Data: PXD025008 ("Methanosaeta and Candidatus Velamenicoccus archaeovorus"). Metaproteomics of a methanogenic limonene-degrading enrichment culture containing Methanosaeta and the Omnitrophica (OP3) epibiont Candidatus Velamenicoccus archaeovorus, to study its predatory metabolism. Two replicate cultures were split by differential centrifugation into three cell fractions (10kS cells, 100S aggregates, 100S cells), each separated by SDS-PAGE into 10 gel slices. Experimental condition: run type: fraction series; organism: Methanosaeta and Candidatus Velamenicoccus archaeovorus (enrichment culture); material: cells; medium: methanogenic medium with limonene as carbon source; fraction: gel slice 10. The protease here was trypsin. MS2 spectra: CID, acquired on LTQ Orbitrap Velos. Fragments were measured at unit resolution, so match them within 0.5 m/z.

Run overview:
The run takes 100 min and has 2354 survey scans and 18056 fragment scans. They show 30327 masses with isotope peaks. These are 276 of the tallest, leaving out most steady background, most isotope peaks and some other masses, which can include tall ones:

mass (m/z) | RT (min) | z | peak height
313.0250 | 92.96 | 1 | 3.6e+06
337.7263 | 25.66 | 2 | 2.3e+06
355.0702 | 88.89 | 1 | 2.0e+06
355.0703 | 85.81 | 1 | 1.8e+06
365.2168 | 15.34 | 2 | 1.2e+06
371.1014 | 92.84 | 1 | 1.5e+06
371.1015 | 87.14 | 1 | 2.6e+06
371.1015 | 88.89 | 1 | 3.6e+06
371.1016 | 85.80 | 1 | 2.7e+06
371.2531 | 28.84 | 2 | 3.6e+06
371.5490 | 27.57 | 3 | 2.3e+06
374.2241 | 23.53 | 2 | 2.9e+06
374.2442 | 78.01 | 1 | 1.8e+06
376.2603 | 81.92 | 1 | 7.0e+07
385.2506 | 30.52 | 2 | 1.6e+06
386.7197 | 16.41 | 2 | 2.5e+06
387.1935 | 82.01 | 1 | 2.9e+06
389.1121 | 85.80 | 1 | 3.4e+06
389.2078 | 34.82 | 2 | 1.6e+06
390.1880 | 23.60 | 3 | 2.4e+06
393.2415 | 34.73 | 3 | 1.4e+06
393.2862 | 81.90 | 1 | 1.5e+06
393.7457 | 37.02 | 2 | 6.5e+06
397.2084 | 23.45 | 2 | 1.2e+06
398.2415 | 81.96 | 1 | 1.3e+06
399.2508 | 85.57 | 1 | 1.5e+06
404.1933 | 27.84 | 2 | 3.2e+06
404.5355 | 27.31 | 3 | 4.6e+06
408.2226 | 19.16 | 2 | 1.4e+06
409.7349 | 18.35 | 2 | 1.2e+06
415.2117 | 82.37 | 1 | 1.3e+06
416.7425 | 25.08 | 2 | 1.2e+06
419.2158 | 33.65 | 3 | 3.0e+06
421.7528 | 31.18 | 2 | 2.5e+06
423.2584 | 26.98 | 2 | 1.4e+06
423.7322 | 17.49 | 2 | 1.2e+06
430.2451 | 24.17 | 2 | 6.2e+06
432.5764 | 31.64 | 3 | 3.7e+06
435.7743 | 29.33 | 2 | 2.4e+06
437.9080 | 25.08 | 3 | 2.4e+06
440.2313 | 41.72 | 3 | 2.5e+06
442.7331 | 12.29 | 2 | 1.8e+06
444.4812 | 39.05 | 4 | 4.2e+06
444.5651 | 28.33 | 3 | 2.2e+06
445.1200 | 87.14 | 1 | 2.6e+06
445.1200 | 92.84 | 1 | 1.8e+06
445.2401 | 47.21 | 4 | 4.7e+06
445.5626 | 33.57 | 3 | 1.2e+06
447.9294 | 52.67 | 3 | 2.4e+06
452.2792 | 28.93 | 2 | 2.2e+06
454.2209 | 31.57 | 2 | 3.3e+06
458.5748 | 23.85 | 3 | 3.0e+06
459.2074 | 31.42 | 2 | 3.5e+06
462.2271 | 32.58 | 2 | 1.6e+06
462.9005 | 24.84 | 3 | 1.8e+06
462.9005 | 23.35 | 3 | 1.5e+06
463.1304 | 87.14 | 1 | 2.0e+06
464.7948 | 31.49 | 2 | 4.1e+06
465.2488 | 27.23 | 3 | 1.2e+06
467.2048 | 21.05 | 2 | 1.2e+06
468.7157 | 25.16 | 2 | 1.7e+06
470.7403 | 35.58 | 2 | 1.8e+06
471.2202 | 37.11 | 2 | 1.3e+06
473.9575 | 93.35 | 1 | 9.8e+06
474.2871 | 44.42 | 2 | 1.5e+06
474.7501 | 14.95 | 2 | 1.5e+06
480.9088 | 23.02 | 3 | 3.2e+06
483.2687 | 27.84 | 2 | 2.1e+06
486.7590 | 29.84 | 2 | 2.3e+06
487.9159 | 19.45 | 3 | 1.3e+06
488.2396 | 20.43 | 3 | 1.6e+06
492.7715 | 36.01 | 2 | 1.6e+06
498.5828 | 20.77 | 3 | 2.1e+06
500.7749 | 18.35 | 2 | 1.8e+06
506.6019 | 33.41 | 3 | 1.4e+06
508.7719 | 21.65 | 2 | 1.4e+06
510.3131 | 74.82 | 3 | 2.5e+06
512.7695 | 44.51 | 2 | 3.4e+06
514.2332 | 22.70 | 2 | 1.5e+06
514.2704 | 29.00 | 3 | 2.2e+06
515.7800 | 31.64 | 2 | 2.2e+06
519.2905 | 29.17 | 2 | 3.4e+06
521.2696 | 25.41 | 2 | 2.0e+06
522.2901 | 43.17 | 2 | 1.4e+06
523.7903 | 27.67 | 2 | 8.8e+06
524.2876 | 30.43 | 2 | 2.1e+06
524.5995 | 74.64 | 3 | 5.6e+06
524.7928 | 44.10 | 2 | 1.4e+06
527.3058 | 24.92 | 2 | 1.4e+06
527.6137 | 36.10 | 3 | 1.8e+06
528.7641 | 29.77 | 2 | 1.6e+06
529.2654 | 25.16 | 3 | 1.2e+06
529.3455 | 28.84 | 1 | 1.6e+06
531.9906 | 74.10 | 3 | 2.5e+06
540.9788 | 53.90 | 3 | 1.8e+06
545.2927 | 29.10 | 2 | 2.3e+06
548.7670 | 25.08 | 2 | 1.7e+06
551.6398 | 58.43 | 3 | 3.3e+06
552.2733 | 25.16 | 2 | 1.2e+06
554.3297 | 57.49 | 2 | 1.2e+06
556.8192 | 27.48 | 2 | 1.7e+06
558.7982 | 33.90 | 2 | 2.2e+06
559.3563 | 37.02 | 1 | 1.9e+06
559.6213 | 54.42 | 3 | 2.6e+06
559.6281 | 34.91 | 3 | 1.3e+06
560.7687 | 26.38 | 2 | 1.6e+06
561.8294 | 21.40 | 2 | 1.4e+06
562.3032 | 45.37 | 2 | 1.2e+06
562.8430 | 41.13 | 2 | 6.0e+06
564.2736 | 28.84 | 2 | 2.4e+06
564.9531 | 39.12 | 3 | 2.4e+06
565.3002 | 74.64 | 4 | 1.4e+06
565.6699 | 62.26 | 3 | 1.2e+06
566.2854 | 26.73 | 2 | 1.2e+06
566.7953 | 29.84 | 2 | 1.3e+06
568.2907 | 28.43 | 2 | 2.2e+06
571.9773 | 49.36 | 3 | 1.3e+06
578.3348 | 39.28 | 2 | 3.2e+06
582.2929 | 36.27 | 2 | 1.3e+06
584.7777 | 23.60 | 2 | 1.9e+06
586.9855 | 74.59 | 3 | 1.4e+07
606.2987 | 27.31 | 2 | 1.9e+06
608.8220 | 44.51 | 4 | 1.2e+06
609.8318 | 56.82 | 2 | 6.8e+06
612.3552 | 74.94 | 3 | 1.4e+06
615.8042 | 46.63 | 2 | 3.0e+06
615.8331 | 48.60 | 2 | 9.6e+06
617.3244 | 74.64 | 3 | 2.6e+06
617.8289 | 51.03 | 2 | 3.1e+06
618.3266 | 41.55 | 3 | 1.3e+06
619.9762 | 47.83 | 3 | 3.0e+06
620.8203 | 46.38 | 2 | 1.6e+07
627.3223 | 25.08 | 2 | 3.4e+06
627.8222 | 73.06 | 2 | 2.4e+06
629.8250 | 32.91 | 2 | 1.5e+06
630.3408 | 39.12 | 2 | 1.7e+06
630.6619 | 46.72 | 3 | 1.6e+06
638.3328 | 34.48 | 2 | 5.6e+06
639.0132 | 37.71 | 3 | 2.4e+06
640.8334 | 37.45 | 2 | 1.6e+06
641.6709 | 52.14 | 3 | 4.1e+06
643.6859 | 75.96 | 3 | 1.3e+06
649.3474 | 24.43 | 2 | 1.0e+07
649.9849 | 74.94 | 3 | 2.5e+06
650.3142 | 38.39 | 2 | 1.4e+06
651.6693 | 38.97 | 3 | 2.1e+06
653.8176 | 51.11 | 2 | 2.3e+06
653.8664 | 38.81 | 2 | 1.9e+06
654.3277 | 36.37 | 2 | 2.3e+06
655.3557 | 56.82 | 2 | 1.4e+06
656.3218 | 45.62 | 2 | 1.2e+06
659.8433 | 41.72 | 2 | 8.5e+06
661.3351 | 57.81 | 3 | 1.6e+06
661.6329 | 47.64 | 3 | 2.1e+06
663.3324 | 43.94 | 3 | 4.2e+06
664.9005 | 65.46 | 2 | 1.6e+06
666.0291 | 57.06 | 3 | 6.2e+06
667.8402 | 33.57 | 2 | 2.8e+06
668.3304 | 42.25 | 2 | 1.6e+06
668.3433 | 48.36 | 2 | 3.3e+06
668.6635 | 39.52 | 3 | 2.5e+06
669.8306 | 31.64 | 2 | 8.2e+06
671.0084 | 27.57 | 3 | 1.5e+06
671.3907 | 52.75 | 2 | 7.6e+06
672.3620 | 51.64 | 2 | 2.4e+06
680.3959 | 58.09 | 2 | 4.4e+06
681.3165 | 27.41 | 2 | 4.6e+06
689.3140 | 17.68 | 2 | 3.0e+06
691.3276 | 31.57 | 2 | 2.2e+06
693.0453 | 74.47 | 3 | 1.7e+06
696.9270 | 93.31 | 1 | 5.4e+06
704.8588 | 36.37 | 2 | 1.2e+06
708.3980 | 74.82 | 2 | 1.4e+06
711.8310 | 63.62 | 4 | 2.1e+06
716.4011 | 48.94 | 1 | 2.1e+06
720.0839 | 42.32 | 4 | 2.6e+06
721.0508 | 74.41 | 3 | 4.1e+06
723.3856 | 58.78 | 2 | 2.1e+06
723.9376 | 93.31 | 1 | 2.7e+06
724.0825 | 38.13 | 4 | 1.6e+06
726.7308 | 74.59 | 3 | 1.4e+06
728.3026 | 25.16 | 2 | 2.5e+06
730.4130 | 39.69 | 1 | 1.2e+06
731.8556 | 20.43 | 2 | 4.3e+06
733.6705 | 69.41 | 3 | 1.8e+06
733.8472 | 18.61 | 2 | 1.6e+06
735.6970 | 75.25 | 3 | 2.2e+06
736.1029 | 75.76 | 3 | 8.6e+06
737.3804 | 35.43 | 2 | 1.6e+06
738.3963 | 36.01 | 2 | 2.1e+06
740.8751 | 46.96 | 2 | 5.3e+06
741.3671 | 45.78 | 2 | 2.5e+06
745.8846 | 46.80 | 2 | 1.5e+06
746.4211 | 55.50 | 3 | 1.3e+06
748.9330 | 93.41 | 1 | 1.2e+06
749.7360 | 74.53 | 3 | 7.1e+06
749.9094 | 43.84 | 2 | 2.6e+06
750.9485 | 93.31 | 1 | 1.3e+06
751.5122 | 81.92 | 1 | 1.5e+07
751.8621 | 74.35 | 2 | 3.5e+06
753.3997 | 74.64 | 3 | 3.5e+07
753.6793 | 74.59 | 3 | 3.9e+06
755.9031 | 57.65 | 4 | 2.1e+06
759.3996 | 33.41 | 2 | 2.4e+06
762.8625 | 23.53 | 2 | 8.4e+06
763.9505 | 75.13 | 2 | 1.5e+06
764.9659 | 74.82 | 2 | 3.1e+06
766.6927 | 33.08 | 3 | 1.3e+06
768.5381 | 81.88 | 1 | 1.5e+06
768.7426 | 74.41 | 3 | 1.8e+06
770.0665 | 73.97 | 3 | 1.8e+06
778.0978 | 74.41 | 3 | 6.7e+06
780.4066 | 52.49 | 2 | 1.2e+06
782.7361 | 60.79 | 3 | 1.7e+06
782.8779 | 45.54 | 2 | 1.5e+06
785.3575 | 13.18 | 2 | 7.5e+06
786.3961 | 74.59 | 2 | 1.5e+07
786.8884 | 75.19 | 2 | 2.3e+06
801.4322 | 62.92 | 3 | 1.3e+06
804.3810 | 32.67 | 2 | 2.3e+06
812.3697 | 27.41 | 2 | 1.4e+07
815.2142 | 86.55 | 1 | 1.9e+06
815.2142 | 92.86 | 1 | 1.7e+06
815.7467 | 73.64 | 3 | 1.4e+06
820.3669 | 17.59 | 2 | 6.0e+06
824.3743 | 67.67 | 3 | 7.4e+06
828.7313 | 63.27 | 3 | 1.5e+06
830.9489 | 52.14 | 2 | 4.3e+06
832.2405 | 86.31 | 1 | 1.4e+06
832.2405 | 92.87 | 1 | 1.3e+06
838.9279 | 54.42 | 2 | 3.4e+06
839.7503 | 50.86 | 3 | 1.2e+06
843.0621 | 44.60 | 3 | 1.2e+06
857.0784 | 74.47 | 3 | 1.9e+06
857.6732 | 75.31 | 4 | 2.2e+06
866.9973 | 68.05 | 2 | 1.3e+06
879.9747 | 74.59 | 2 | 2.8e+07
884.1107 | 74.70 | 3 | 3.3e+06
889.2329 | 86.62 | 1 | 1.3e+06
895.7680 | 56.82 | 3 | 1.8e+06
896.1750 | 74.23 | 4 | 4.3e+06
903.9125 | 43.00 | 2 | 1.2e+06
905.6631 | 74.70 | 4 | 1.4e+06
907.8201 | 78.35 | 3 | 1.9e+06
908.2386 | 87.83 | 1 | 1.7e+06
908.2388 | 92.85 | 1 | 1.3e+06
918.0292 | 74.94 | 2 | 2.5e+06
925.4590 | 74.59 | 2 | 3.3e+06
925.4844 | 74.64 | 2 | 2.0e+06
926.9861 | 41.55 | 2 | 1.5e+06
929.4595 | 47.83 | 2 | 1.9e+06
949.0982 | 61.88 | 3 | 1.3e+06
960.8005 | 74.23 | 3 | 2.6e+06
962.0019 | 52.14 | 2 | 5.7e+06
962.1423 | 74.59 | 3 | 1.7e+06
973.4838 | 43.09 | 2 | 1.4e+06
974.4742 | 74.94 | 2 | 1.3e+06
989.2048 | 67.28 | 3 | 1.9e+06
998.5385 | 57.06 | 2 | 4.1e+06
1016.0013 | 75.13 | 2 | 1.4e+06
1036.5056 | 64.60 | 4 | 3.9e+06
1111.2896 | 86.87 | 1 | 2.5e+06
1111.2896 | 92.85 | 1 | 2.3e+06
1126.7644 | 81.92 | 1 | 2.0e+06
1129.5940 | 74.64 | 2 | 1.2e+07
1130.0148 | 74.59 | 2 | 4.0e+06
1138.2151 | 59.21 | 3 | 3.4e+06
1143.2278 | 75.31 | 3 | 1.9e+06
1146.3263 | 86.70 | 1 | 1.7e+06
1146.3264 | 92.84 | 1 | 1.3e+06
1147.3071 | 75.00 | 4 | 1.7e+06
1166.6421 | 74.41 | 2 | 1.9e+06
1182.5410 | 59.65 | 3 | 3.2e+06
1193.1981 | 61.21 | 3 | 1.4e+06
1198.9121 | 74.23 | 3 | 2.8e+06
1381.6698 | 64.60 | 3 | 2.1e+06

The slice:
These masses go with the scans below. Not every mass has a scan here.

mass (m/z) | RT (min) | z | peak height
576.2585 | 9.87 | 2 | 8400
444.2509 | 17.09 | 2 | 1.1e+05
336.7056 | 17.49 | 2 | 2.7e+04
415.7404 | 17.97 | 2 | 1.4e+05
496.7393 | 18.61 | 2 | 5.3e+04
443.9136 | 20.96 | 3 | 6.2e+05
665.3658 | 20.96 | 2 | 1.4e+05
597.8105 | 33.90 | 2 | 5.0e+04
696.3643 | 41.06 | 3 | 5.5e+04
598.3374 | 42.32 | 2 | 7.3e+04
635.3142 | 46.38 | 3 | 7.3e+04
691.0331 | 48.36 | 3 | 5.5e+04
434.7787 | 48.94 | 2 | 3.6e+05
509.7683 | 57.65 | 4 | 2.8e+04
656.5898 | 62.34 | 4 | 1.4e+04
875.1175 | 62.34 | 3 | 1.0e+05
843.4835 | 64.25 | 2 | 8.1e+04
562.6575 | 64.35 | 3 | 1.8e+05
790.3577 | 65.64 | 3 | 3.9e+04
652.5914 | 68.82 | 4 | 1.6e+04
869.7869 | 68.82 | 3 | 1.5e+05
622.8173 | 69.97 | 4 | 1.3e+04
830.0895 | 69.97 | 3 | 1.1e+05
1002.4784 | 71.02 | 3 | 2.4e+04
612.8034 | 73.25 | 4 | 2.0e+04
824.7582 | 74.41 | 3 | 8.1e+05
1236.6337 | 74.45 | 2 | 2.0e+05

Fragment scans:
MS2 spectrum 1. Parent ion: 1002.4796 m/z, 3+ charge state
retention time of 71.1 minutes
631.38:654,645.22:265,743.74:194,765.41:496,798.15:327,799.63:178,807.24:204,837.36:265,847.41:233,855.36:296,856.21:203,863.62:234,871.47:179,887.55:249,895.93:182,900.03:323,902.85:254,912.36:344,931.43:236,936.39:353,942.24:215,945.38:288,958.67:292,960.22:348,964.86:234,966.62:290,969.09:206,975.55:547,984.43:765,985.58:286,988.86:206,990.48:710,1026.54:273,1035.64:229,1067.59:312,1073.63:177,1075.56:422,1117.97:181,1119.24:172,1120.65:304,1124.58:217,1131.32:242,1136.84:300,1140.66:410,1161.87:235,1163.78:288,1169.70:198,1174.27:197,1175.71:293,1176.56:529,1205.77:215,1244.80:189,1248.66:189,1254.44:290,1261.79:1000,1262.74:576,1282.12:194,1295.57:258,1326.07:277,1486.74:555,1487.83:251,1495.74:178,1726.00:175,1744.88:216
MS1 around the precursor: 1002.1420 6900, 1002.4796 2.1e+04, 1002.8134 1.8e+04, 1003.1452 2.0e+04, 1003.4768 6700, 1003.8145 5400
Interpretation: IDSTGYAEVMDLSLTM(+15.99)PGVNEPSSAYLK with an M+1 precursor 0.85; or other 0.15
Interpreted peaks:
ion	m/z
y12^2	631.38
y7	765.41
b8	837.36
y16^2	855.36
b16-H2O^2	863.62
y17^2	912.36
b9	936.39
b10	1067.59
b21^2	1120.65
y12	1261.79
y12 iso1	1262.74
b12	1295.57
b14	1495.74

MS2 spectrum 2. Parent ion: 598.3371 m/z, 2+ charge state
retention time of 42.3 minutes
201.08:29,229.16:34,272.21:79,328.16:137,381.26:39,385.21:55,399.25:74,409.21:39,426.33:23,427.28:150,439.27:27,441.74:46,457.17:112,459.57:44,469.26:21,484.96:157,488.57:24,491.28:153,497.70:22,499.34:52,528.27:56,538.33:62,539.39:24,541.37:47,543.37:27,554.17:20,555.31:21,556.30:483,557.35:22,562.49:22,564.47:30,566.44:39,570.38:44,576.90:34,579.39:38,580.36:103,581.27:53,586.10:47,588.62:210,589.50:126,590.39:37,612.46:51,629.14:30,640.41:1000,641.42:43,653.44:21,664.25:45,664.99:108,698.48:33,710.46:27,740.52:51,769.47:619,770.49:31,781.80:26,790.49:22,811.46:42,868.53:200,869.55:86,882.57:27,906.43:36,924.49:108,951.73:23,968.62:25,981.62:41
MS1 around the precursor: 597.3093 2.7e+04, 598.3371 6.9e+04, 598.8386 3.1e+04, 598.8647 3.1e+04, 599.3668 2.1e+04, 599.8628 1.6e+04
Interpretation: VDLVEPGTIPR 0.99
Interpreted peaks:
ion	m/z
y2	272.21
b3	328.16
a4	399.25
b4-H2O	409.21
b4	427.28
y4-NH3	469.26
y9^2	491.28
b5-H2O	538.33
b5-H2O iso1	539.39
y5	543.37
b5	556.30
b5 iso1	557.35
y6	640.41
y6 iso1	641.42
b6	653.44
b7	710.46
y7	769.47
y7 iso1	770.49
b8	811.46
y8	868.53
y8 iso1	869.55
b9-H2O	906.43
b9	924.49
y9	981.62

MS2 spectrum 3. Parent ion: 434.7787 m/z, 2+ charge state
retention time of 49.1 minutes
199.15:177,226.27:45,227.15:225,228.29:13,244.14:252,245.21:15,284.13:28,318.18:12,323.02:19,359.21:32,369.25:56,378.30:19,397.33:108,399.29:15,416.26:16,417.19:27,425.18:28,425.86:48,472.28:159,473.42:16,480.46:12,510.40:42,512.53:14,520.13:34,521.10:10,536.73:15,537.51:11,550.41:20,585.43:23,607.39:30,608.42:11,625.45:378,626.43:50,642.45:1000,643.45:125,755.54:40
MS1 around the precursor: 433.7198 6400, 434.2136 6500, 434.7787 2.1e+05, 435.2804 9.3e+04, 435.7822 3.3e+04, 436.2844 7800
Interpretation: LLGLIDPK 0.99
Interpreted peaks:
ion	m/z
a2	199.15
y2-H2O	226.27
b2 or y2-NH3	227.15
y2	244.14
b3	284.13
y3	359.21
b4	397.33
prec-H2O^2	425.86
y4	472.28
y4 iso1	473.42
b5	510.40
y5	585.43
b6-H2O	607.39
b6-H2O iso1	608.42
b6	625.45
b6 iso1	626.43
y6	642.45
y6 iso1	643.45
y7	755.54

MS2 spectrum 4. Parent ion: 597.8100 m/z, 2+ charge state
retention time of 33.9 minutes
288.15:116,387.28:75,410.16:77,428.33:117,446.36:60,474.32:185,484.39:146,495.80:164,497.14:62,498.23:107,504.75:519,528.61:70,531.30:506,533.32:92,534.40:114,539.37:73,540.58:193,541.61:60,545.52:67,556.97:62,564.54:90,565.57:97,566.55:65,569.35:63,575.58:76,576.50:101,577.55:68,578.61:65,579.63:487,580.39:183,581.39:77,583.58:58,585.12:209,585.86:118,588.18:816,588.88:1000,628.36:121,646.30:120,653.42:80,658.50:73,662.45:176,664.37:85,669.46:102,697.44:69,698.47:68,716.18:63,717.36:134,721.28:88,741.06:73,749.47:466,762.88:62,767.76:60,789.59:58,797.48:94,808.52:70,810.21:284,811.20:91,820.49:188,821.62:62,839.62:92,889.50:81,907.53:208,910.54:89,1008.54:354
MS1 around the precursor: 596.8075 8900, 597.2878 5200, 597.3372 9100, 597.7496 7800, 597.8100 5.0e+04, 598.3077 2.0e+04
Interpretation: SVTSASMGSVLR 0.99
Interpreted peaks:
ion	m/z
b3 or y2	288.15
y3	387.28
b5-H2O	428.33
b5	446.36
y4	474.32
y10^2	504.75
y5	531.30
b6	533.32
prec-H2O^2	588.88
b7-H2O	646.30
y6	662.45
b7	664.37
b8	721.28
y7	749.47
b9	808.52
y8	820.49
y8 iso1	821.62
y9-H2O or b10-H2O	889.50
y9	907.53
y10	1008.54

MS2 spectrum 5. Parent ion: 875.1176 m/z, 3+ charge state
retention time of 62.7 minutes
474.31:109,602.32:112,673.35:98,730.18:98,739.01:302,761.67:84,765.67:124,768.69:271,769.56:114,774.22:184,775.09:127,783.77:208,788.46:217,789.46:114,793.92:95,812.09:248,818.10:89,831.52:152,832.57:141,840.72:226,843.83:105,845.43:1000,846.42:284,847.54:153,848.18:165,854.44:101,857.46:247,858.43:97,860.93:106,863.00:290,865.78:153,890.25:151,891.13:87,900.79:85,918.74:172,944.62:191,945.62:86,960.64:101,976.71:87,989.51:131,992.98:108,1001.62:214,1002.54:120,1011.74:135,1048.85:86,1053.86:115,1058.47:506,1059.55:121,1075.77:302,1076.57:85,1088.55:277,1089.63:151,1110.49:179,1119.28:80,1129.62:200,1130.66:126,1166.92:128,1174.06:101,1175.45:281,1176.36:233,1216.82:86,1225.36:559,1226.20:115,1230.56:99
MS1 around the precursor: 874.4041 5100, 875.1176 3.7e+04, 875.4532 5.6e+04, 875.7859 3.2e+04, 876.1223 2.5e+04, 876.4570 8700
Interpretation: KIYQIDDLVGM(+15.99)TTAGGVGDAQSLVR 0.99
Interpreted peaks:
ion	m/z
y4	474.31
y5	602.32
y6	673.35
b13-H2O^2	739.01
y16^2	768.69
y7	788.46
y7 iso1	789.46
b15^2	812.09
y17^2	818.10
b16^2	840.72
y8	845.43
y8 iso1	846.42
b17^2	890.25
b18^2	918.74
y9	944.62
y9 iso1	945.62
b8 or y20^2	989.51
y10	1001.62
y10 iso1	1002.54
b20^2	1011.74
y11	1058.47
y11 iso1	1059.55
b21^2	1075.77
b9	1088.55
b9 iso1	1089.63
b22^2	1119.28
y12	1129.62
y12 iso1	1130.66
b24^2	1225.36
y13	1230.56

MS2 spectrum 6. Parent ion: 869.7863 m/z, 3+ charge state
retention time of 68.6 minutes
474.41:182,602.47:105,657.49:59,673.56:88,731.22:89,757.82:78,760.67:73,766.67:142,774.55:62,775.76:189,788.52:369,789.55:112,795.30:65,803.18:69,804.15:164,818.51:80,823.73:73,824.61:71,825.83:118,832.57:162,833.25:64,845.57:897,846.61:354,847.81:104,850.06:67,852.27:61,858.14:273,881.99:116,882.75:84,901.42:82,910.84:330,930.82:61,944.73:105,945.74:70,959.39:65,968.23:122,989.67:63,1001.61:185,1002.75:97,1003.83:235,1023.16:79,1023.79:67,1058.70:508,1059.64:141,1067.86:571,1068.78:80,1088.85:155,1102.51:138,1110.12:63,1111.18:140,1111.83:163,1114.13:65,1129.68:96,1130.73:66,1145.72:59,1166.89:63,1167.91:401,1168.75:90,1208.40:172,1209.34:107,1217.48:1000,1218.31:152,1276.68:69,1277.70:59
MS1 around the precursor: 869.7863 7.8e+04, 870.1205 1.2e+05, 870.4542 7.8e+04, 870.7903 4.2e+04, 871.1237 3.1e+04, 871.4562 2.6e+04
Compared with scan 5, this peptide measures about 15.99 Da lighter. The peaks in common include scan 5's y5, y6, y7, y8, y9, y10, y11 and y12. Moved by the same mass, divided by the ion's charge: that scan's b15^2 to 804.15, b16^2 to 832.57, b17^2 to 881.99, b18^2 to 910.84, b20^2 to 1003.83.
Interpretation: KIYQIDDLVGMTTAGGVGDAQSLVR 0.99
Interpreted peaks:
ion	m/z
y4	474.41
y5	602.47
y14-H2O^2	657.49
y6	673.56
y16^2	760.67
b14-H2O^2	766.67
b14^2	775.76
y7	788.52
y7 iso1	789.55
b15^2	804.15
b16^2	832.57
y8	845.57
y8 iso1	846.61
b17^2	881.99
b18^2	910.84
y9	944.73
y9 iso1	945.74
b19^2	968.23
b8	989.67
y10	1001.61
y10 iso1	1002.75
b20^2	1003.83
y11	1058.70
y11 iso1	1059.64
b21^2	1067.86
b22^2	1111.18
y12	1129.68
y12 iso1	1130.73
b10	1145.72
b23^2	1167.91
b24-H2O^2	1208.40
b24^2	1217.48
b11	1276.68
b11 iso1	1277.70

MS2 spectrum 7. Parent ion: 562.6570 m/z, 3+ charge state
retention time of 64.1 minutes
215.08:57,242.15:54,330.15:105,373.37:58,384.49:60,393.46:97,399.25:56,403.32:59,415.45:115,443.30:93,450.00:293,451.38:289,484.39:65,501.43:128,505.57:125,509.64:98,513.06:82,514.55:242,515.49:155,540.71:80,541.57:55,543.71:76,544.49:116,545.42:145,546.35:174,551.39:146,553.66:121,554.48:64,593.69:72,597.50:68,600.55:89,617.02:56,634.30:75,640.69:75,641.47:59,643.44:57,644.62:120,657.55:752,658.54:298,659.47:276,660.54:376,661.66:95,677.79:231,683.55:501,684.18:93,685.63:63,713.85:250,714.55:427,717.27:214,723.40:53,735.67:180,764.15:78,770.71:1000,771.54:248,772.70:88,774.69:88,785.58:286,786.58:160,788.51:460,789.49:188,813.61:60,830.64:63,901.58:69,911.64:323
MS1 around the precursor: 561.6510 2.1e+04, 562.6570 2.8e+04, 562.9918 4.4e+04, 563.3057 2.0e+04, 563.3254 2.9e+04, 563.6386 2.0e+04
Interpretation: AAQQFLEIQGVQLLK 0.99
Interpreted peaks:
ion	m/z
y3	373.37
y7^2	393.46
b4	399.25
y8^2	450.00
b8^2	451.38
y4-NH3	484.39
y4	501.43
y9-H2O^2	505.57
y9^2	514.55
b5	546.35
y5	600.55
y11^2	644.62
y6	657.55
y6 iso1	658.54
b14^2	770.71
y7	785.58
y7 iso1	786.58
b7	788.51
b7 iso1	789.49
b8	901.58

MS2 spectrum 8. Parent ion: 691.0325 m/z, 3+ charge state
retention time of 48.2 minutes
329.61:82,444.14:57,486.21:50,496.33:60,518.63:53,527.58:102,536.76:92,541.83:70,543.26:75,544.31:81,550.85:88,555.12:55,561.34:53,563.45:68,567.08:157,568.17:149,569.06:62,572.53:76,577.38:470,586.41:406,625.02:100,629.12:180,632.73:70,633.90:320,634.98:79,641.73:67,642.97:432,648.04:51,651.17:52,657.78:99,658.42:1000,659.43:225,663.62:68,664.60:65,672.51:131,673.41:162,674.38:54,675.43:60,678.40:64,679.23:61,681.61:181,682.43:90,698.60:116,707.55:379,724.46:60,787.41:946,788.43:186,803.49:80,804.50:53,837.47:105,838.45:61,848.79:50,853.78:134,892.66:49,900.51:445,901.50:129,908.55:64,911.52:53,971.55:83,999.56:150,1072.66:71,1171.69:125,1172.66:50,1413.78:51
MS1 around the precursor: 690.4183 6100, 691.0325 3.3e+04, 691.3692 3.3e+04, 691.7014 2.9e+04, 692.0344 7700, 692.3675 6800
Interpretation: VREIMSSPVTAIEPDASIR 0.99
Interpreted peaks:
ion	m/z
y9^2	486.21
y10^2	536.76
b10-H2O^2	541.83
y5-H2O	543.26
y5-NH3	544.31
b10^2	550.85
y5	561.34
b11-H2O^2 or y11-H2O^2	577.38
y11^2 or b11^2	586.41
b12-H2O^2	633.90
b12^2	642.97
y6	658.42
y6 iso1	659.43
y13^2	678.40
b13-H2O^2	698.60
b13^2	707.55
y7	787.41
y7 iso1	788.43
b7	803.49
b17^2	892.66
y8 or b8	900.51
y17^2	908.55
y9	971.55
b9	999.56
y10	1072.66
y11 or b11	1171.69
b13	1413.78

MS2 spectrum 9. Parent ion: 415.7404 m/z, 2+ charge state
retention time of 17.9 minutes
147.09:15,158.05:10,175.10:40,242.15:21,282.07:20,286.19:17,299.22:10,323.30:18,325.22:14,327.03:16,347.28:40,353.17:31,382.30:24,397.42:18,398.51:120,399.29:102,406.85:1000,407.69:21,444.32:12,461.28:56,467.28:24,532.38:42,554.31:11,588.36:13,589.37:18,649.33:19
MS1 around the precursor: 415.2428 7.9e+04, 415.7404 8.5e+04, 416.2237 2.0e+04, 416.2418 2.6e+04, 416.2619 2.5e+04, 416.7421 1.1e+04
Interpretation: QGLANSLK 0.95
Interpreted peaks:
ion	m/z
y2-H2O	242.15
b3-NH3	282.07
y3	347.28
b4-NH3	353.17
prec-H2O^2	406.85
y4	461.28
b5-NH3	467.28
y5	532.38

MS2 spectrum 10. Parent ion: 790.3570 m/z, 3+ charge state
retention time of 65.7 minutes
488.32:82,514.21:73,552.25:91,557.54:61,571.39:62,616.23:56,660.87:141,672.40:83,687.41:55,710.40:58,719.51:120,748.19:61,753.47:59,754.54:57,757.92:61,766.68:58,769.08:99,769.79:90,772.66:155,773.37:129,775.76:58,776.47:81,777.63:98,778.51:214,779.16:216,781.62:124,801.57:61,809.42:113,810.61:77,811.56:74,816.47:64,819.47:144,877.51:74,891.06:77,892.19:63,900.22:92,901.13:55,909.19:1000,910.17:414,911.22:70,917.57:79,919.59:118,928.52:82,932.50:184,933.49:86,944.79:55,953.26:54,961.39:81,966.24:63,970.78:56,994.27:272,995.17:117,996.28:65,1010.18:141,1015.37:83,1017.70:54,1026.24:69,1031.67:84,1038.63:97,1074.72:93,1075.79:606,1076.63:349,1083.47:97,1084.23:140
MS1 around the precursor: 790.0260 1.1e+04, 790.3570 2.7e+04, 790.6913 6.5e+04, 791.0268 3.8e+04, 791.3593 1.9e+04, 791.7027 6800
Interpretation: WNEWAENSGTYVIM(+15.99)TGYFGK 0.90
Interpreted peaks:
ion	m/z
y4	514.21
y5	571.39
b4	616.23
b11-H2O^2	660.87
y6	672.40
b5	687.41
b12^2	719.51
y14^2	777.63
b6	816.47
y7	819.47
y16^2	877.51
b15^2	900.22
b16-H2O^2	919.59
b16^2	928.52
y8	932.50
y8 iso1	933.49
y17^2	970.78
b17^2	1010.18
y9	1031.67
b18-H2O^2 or b9	1074.72

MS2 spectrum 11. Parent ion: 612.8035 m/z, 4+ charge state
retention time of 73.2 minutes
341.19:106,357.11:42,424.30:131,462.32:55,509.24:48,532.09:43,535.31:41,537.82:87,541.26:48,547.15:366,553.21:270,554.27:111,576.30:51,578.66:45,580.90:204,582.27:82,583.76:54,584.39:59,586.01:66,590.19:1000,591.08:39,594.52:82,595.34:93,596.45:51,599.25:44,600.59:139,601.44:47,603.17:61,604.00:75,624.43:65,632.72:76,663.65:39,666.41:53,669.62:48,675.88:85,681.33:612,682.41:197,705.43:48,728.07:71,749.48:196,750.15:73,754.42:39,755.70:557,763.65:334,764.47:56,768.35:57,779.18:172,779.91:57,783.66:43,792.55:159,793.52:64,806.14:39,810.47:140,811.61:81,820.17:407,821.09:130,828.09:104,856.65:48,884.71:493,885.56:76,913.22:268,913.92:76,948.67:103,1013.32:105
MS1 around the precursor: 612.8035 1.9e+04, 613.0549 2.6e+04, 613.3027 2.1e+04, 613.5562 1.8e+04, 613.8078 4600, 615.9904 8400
Interpretation: LAEEFDLHKIEAELEGAEYNK 0.99
Interpreted peaks:
ion	m/z
y6^2	341.19
y3	424.30
y4-H2O	535.31
b14^3	547.15
y4	553.21
y4 iso1	554.27
y15^3	582.27
b5 or b15^3	590.19
y5	624.43
b18^3	675.88
y6	681.33
y6 iso1	682.41
b6	705.43
y19^3	755.70
b13^2	763.65
y20^3	779.18
y7	810.47
y7 iso1	811.61
b14^2	820.17
b15^2	884.71
b16^2	913.22
b17^2	948.67
b18^2	1013.32

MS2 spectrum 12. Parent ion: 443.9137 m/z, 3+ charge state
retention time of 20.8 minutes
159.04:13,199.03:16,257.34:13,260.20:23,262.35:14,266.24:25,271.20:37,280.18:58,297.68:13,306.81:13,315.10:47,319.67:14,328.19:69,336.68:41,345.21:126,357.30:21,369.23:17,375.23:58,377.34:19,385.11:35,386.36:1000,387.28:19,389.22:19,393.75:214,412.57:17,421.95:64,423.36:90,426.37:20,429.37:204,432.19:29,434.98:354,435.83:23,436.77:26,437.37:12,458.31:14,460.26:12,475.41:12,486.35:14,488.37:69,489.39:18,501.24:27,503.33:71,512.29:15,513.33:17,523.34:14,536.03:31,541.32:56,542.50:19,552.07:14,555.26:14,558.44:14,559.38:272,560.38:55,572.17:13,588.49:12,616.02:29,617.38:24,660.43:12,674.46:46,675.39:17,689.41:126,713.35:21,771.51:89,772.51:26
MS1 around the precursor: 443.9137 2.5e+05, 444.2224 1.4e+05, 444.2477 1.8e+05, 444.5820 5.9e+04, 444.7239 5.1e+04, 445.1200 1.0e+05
Interpretation: KDIDEGIALLDK 0.90
Interpreted peaks:
ion	m/z
y6^2	336.68
y3	375.23
b7^2	386.36
b8^2	421.95
y4	488.37
y4 iso1	489.39
y5-H2O	541.32
y5-H2O iso1	542.50
y5	559.38
y5 iso1	560.38
b7	771.51
b7 iso1	772.51

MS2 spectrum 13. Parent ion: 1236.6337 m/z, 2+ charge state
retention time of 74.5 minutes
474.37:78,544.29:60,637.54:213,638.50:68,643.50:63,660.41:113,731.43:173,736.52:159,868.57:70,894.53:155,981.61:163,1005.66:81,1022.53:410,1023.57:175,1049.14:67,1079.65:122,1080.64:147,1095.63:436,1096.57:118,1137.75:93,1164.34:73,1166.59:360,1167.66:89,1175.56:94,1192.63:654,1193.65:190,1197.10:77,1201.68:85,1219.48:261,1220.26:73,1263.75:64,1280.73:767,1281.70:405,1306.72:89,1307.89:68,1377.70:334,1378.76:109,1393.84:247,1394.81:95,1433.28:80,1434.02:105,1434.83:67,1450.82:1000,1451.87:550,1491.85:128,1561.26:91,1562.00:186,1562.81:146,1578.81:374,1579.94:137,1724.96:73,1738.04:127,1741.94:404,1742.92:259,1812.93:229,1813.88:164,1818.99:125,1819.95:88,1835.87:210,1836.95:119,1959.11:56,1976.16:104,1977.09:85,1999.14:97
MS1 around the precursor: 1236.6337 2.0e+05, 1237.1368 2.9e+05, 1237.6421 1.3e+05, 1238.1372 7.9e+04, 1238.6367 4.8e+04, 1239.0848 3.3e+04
Interpretation: AQLLAYAYQGLNANNMVYDLVK 0.99
Interpreted peaks:
ion	m/z
y4	474.37
y5	637.54
y5 iso1	638.50
b6-NH3	643.50
b6	660.41
b7	731.43
y6	736.52
b8	894.53
y8	981.61
b9-NH3	1005.66
b9	1022.53
b9 iso1	1023.57
b10	1079.65
y19^2	1080.64
y9	1095.63
y9 iso1	1096.57
y10	1166.59
y10 iso1	1167.66
b11	1192.63
b11 iso1	1193.65
y11-NH3	1263.75
y11	1280.73
y11 iso1	1281.70
b12	1306.72
b12 iso1	1307.89
b13	1377.70
b13 iso1	1378.76
y12	1393.84
y12 iso1	1394.81
y13	1450.82
y13 iso1	1451.87
b14	1491.85
y14	1578.81
y14 iso1	1579.94
y15-NH3	1724.96
y15	1741.94
y15 iso1	1742.92
y16	1812.93
y16 iso1	1813.88
b17-NH3	1818.99
b17-NH3 iso1	1819.95
b17	1835.87
b17 iso1	1836.95
y17-NH3	1959.11
y17	1976.16
y17 iso1	1977.09
b18	1999.14

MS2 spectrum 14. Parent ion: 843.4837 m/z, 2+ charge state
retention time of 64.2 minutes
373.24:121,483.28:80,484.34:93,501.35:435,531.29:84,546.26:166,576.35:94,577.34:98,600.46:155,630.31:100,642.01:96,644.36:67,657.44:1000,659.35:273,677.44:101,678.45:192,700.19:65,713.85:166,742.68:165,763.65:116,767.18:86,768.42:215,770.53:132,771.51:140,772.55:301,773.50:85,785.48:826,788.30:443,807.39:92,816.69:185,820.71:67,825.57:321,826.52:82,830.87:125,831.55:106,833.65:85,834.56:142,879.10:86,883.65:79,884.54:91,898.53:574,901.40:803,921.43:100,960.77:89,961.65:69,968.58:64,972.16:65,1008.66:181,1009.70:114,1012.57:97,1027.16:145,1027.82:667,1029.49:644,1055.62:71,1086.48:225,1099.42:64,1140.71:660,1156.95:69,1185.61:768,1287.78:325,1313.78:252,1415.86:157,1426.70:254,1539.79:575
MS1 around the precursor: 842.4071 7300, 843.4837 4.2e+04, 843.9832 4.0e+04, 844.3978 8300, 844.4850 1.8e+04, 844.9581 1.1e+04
The same neutral mass as scan 7, in a different charge state and at about the same time. The peaks in common include scan 7's b7, b8, y3, y4, y5, y6, y7 and y11^2.
Interpretation: AAQQFLEIQGVQLLK 0.99
Interpreted peaks:
ion	m/z
y3	373.24
y4-H2O	483.28
y4-NH3	484.34
y4	501.35
b5	546.26
y5	600.46
y11^2	644.36
y6	657.44
b6	659.35
y7-NH3	768.42
y13^2	772.55
y7	785.48
b7	788.30
prec-H2O^2	834.56
b8-H2O	883.65
b8-NH3	884.54
y8	898.53
b8	901.40
b9-NH3	1012.57
y9	1027.82
b9	1029.49
b10	1086.48
y10	1140.71
b11	1185.61
y11	1287.78
b12	1313.78
y12	1415.86
b13	1426.70
b14	1539.79

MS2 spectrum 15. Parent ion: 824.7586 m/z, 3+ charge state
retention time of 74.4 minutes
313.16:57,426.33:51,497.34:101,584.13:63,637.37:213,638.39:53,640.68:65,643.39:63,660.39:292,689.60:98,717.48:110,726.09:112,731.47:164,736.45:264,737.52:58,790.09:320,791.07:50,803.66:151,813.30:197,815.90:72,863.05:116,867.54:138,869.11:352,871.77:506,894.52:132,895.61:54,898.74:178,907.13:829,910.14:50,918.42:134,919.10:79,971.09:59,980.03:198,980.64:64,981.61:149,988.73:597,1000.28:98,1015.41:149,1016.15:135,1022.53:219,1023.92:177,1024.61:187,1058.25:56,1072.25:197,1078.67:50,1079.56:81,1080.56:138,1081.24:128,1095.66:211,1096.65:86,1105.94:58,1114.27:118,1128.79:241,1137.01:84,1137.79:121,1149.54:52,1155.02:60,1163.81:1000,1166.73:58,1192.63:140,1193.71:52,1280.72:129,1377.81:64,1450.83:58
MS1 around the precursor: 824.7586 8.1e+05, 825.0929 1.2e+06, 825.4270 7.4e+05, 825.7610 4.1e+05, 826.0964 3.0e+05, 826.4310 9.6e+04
The same neutral mass as scan 13, at another charge and at about the same time. The peaks in common include that scan's y5, y6, y8, y9, y10, y11, y13 and y19^2.
Interpretation: AQLLAYAYQGLNANNMVYDLVK 0.99
Interpreted peaks:
ion	m/z
b3	313.16
b4	426.33
b5	497.34
y5	637.37
y5 iso1	638.39
b6-NH3	643.39
b6	660.39
b13^2	689.60
y13^2	726.09
b7	731.47
y6	736.45
y14^2	790.09
b15^2	803.66
y7	867.54
b16^2	869.11
y15^2	871.77
b8	894.52
b8 iso1	895.61
y16^2	907.13
b17^2	918.42
y8	981.61
y17^2	988.73
b18^2	1000.28
b9	1022.53
y18^2	1023.92
b10	1079.56
y19^2	1080.56
y9	1095.66
y9 iso1	1096.65
b20^2	1114.27
y20^2	1137.01
y10-NH3	1149.54
b21^2	1163.81
y10	1166.73
b11	1192.63
b11 iso1	1193.71
y11	1280.72
b13	1377.81
y13	1450.83

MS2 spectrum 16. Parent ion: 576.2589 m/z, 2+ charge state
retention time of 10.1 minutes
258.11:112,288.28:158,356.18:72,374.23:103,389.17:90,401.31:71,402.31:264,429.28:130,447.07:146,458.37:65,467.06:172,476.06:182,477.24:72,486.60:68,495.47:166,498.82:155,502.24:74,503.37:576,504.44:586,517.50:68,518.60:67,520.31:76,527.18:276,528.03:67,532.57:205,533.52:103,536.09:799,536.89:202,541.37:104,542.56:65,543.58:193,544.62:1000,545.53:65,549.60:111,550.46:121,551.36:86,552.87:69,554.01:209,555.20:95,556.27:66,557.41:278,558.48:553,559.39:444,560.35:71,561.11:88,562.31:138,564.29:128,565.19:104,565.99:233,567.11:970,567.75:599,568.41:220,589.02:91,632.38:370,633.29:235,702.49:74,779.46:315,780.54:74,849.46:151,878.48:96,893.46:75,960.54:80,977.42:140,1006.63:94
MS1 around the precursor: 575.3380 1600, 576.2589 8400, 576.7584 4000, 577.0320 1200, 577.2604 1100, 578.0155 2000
Interpretation: SGGGNM(+15.99)ETNIR 0.99
Interpreted peaks:
ion	m/z
y2	288.28
b5-NH3	356.18
y3	402.31
y8^2	476.06
b6-H2O	502.24
y4	503.37
y9^2	504.44
b6	520.31
prec-H2O^2	567.11
y5	632.38
y6	779.46
y6 iso1	780.54
y7	893.46
b10-NH3	960.54
b10	977.42

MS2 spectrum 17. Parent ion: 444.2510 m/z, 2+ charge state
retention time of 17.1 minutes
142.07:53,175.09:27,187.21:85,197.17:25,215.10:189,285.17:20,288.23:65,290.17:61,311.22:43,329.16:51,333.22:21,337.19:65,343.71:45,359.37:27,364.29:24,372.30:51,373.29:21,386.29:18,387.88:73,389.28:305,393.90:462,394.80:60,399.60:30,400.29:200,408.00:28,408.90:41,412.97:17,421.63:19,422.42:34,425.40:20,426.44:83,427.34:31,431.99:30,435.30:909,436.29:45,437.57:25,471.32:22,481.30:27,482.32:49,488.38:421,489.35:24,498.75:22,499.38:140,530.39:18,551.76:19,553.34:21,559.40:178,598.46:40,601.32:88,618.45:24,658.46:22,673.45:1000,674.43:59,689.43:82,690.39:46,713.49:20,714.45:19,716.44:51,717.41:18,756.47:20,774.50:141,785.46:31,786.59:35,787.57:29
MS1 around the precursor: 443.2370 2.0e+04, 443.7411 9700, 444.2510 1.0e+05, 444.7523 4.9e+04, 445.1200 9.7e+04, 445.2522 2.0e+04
Interpretation: ITNAVVDR 0.99
Interpreted peaks:
ion	m/z
y1	175.09
a2	187.21
b2-H2O	197.17
b2	215.10
y2	290.17
b3-H2O	311.22
b3	329.16
y3	389.28
b4	400.29
prec-H2O^2	435.30
b5-H2O	481.30
b5-NH3	482.32
y4	488.38
y4 iso1	489.35
b5	499.38
y5	559.40
b6	598.46
y6	673.45
y6 iso1	674.43
b7	713.49
y7-H2O	756.47
y7	774.50

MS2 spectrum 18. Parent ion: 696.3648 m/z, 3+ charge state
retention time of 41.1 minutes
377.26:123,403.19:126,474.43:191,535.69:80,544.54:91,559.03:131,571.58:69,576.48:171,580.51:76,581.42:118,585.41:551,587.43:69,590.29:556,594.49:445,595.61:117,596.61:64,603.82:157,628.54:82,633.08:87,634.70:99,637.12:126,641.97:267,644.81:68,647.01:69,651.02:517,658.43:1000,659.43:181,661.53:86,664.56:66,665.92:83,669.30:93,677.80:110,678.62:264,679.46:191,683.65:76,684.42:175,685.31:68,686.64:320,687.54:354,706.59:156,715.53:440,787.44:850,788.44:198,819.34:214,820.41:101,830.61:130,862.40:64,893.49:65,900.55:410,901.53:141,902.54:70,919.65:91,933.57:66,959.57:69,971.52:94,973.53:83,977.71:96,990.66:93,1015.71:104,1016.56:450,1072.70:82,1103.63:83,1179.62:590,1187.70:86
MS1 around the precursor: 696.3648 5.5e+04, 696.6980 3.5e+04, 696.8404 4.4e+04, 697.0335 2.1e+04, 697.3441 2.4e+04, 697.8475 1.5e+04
Relative to scan 8, the neutral mass is about 16.00 Da heavier. Shared peaks include scan 8's y6, y7, y9, y10 and y13^2. Moved by the same mass, divided by the ion's charge: that scan's b7 to 819.34, b9 to 1015.71, b10^2 to 559.03, b12^2 to 651.02, b13^2 to 715.53.
Interpretation: VREIM(+15.99)SSPVTAIEPDASIR 0.90
Interpreted peaks:
ion	m/z
b10^2	559.03
b11-H2O^2	585.41
b11^2	594.49
b12-H2O^2	641.97
b12^2	651.02
y6	658.43
y6 iso1	659.43
y13^2	678.62
b13-H2O^2	706.59
b13^2	715.53
y7	787.44
y7 iso1	788.44
b7	819.34
b7 iso1	820.41
y8	900.55
y8 iso1	901.53
y9	971.52
b9	1015.71
y10	1072.70
b11	1187.70

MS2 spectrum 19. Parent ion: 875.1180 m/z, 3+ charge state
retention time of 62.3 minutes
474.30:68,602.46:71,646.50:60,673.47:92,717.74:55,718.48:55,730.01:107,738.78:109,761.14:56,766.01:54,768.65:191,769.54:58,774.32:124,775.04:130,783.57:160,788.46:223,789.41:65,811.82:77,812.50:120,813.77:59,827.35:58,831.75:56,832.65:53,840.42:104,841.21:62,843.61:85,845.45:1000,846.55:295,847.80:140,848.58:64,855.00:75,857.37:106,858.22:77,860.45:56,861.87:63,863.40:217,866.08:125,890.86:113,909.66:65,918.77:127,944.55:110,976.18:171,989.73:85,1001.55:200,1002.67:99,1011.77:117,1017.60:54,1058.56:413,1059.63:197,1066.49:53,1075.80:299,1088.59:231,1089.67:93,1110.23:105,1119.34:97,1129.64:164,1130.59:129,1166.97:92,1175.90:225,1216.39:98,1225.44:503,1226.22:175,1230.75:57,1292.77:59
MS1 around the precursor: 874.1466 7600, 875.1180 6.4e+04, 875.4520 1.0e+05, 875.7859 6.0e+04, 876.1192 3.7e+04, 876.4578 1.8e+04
Same precursor as scan 5 and at about the same time. Recurring here: scan 5's y7, y8, y9, y10, y11, y12, y13 and y16^2.
Interpretation: KIYQIDDLVGM(+15.99)TTAGGVGDAQSLVR 0.99
Interpreted peaks:
ion	m/z
y4	474.30
y5	602.46
b5	646.50
y6	673.47
y16^2	768.65
b14^2	783.57
y7	788.46
y7 iso1	789.41
b15^2	811.82
y8-H2O	827.35
b16^2	840.42
y8	845.45
y8 iso1	846.55
b18^2	918.77
y9	944.55
b19^2	976.18
y20^2	989.73
y10	1001.55
y10 iso1	1002.67
b20^2	1011.77
y11	1058.56
y11 iso1	1059.63
b21-H2O^2	1066.49
b21^2	1075.80
b9	1088.59
b9 iso1	1089.67
y22^2 or b22-H2O^2	1110.23
b22^2	1119.34
y12	1129.64
y12 iso1	1130.59
b23^2	1175.90
b24^2	1225.44
y13	1230.75
b11	1292.77

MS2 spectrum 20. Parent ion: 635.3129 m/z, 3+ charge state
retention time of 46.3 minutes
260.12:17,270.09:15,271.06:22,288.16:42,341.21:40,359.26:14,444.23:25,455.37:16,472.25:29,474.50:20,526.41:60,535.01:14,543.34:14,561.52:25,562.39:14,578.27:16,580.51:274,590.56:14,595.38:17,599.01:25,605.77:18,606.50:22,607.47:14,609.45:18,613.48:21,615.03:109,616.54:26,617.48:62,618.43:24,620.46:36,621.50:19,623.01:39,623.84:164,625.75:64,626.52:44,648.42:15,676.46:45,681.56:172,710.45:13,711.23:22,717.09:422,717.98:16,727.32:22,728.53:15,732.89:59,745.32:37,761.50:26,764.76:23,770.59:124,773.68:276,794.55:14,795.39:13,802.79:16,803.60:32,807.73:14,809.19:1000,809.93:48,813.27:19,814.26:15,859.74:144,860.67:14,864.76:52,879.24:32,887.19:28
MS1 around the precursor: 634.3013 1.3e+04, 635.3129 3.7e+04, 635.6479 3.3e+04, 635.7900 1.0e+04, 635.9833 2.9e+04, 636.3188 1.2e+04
Interpretation: WTAIASDPDRDPLQYR 0.99
Interpreted peaks:
ion	m/z
b2	288.16
b3-H2O	341.21
b4	472.25
y9^2	580.51
b11^2	615.03
y5	676.46
y11^2	681.56
y12^2	717.09
b7-H2O	727.32
b7	745.32
y13^2	773.68
y14^2	809.19
y15^2	859.74

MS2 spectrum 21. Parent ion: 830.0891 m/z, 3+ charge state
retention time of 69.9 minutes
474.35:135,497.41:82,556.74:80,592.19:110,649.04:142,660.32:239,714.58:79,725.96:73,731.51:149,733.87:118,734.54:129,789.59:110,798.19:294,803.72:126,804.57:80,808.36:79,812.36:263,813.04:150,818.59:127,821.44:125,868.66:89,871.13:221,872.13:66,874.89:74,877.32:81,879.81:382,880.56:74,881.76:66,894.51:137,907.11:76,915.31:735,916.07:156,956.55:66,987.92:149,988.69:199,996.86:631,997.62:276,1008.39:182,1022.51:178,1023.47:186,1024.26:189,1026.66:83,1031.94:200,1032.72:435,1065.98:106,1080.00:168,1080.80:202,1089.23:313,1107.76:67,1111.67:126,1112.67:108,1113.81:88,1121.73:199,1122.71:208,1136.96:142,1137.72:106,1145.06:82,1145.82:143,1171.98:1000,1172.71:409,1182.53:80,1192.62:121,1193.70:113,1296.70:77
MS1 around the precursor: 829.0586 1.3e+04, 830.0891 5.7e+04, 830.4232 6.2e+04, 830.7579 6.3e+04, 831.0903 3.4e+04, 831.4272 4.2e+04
Against scan 15, the neutral mass is about 15.99 Da heavier. Shared peaks include that scan's b5, b6, b7, b8, b9, b11 and b15^2. Moved by the same mass, divided by the ion's charge: scan 15's b16^2 to 877.32, b18^2 to 1008.39, b21^2 to 1171.98, y9 to 1111.67, y10 to 1182.53.
Interpretation: AQLLAYAYQGLNANNM(+15.99)VYDLVK 0.99
Interpreted peaks:
ion	m/z
y4	474.35
b5	497.41
y11^2	649.04
b6	660.32
b7-NH3	714.58
b7	731.51
y13^2	733.87
y14^2	798.19
b15^2	803.72
b16^2	877.32
y15^2	879.81
b8	894.51
y16^2	915.31
y17^2	996.86
b18^2	1008.39
b9	1022.51
y18^2	1031.94
b19^2	1065.98
y9	1111.67
y9 iso1	1112.67
y20^2	1145.06
b21^2	1171.98
y10	1182.53
b11	1192.62
b11 iso1	1193.70
y11	1296.70

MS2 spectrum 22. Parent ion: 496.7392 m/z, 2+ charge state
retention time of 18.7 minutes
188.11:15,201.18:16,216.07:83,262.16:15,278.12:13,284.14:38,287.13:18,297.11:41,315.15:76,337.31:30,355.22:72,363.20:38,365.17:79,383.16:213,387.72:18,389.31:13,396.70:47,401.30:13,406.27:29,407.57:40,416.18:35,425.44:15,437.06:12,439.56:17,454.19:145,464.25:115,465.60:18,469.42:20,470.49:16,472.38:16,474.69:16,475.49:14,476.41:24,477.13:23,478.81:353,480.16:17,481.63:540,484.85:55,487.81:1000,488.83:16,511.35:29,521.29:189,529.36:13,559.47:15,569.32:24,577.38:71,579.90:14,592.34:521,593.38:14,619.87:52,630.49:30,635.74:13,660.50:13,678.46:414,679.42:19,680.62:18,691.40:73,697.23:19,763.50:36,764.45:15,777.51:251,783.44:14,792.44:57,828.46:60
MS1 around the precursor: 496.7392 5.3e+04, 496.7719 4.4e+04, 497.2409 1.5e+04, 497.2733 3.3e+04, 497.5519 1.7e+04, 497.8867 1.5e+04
Interpretation: EATVADQMK 0.95
Interpreted peaks:
ion	m/z
b3-H2O	284.14
b4-H2O	383.16
y7^2	396.70
y3	406.27
b5-H2O	454.19
prec-H2O^2	487.81
y4	521.29
b6-H2O	569.32
y5	592.34
y5 iso1	593.38
y6	691.40
y7	792.44
b8-H2O	828.46

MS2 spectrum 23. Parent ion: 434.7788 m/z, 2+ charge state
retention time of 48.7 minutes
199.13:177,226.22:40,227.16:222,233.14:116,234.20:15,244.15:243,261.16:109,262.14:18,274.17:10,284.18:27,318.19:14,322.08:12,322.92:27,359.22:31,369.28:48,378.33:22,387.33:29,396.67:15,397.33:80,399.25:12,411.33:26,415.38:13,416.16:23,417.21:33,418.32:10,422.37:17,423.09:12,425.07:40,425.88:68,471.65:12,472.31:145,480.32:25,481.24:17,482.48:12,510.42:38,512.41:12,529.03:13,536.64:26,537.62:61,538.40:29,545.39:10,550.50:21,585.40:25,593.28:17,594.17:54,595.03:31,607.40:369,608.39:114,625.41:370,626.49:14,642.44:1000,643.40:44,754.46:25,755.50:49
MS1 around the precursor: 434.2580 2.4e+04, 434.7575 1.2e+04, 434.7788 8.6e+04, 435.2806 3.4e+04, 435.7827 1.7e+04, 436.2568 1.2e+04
Same precursor as scan 3 and at about the same time. Recurring here: that scan's b5, b6, y2, y3, y4, y5, y6 and y7.
Interpretation: LLGLIDPK 0.99
Interpreted peaks:
ion	m/z
a2	199.13
y2-H2O	226.22
b2	227.16
y2	244.15
b3	284.18
y3	359.22
y7^2	378.33
b4	397.33
prec-H2O^2	425.88
y4	472.31
b5	510.42
y5	585.40
b6-H2O	607.40
b6-H2O iso1	608.39
b6	625.41
b6 iso1	626.49
y6	642.44
y6 iso1	643.40
y7	755.50

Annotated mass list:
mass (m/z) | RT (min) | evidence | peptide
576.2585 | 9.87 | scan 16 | SGGGNM(+15.99)ETNIR
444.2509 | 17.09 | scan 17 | ITNAVVDR
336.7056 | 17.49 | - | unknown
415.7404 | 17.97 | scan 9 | QGLANSLK
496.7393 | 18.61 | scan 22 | EATVADQMK
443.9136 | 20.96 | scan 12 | KDIDEGIALLDK
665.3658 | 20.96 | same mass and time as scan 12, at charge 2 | KDIDEGIALLDK
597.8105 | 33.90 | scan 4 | SVTSASMGSVLR
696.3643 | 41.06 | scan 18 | VREIM(+15.99)SSPVTAIEPDASIR
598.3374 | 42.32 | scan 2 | VDLVEPGTIPR
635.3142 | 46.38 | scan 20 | WTAIASDPDRDPLQYR
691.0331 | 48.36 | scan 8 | VREIMSSPVTAIEPDASIR
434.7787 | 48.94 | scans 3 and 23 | LLGLIDPK
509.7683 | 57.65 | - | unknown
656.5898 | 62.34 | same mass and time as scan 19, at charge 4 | KIYQIDDLVGM(+15.99)TTAGGVGDAQSLVR
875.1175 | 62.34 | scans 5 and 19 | KIYQIDDLVGM(+15.99)TTAGGVGDAQSLVR
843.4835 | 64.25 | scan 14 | AAQQFLEIQGVQLLK
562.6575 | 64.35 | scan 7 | AAQQFLEIQGVQLLK
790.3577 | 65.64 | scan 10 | WNEWAENSGTYVIM(+15.99)TGYFGK
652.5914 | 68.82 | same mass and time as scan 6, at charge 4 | KIYQIDDLVGMTTAGGVGDAQSLVR
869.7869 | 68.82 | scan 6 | KIYQIDDLVGMTTAGGVGDAQSLVR
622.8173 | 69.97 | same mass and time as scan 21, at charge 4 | AQLLAYAYQGLNANNM(+15.99)VYDLVK
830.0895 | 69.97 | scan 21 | AQLLAYAYQGLNANNM(+15.99)VYDLVK
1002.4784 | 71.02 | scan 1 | IDSTGYAEVMDLSLTM(+15.99)PGVNEPSSAYLK with an M+1 precursor
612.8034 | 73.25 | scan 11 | LAEEFDLHKIEAELEGAEYNK
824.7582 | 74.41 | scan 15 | AQLLAYAYQGLNANNMVYDLVK
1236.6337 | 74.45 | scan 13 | AQLLAYAYQGLNANNMVYDLVK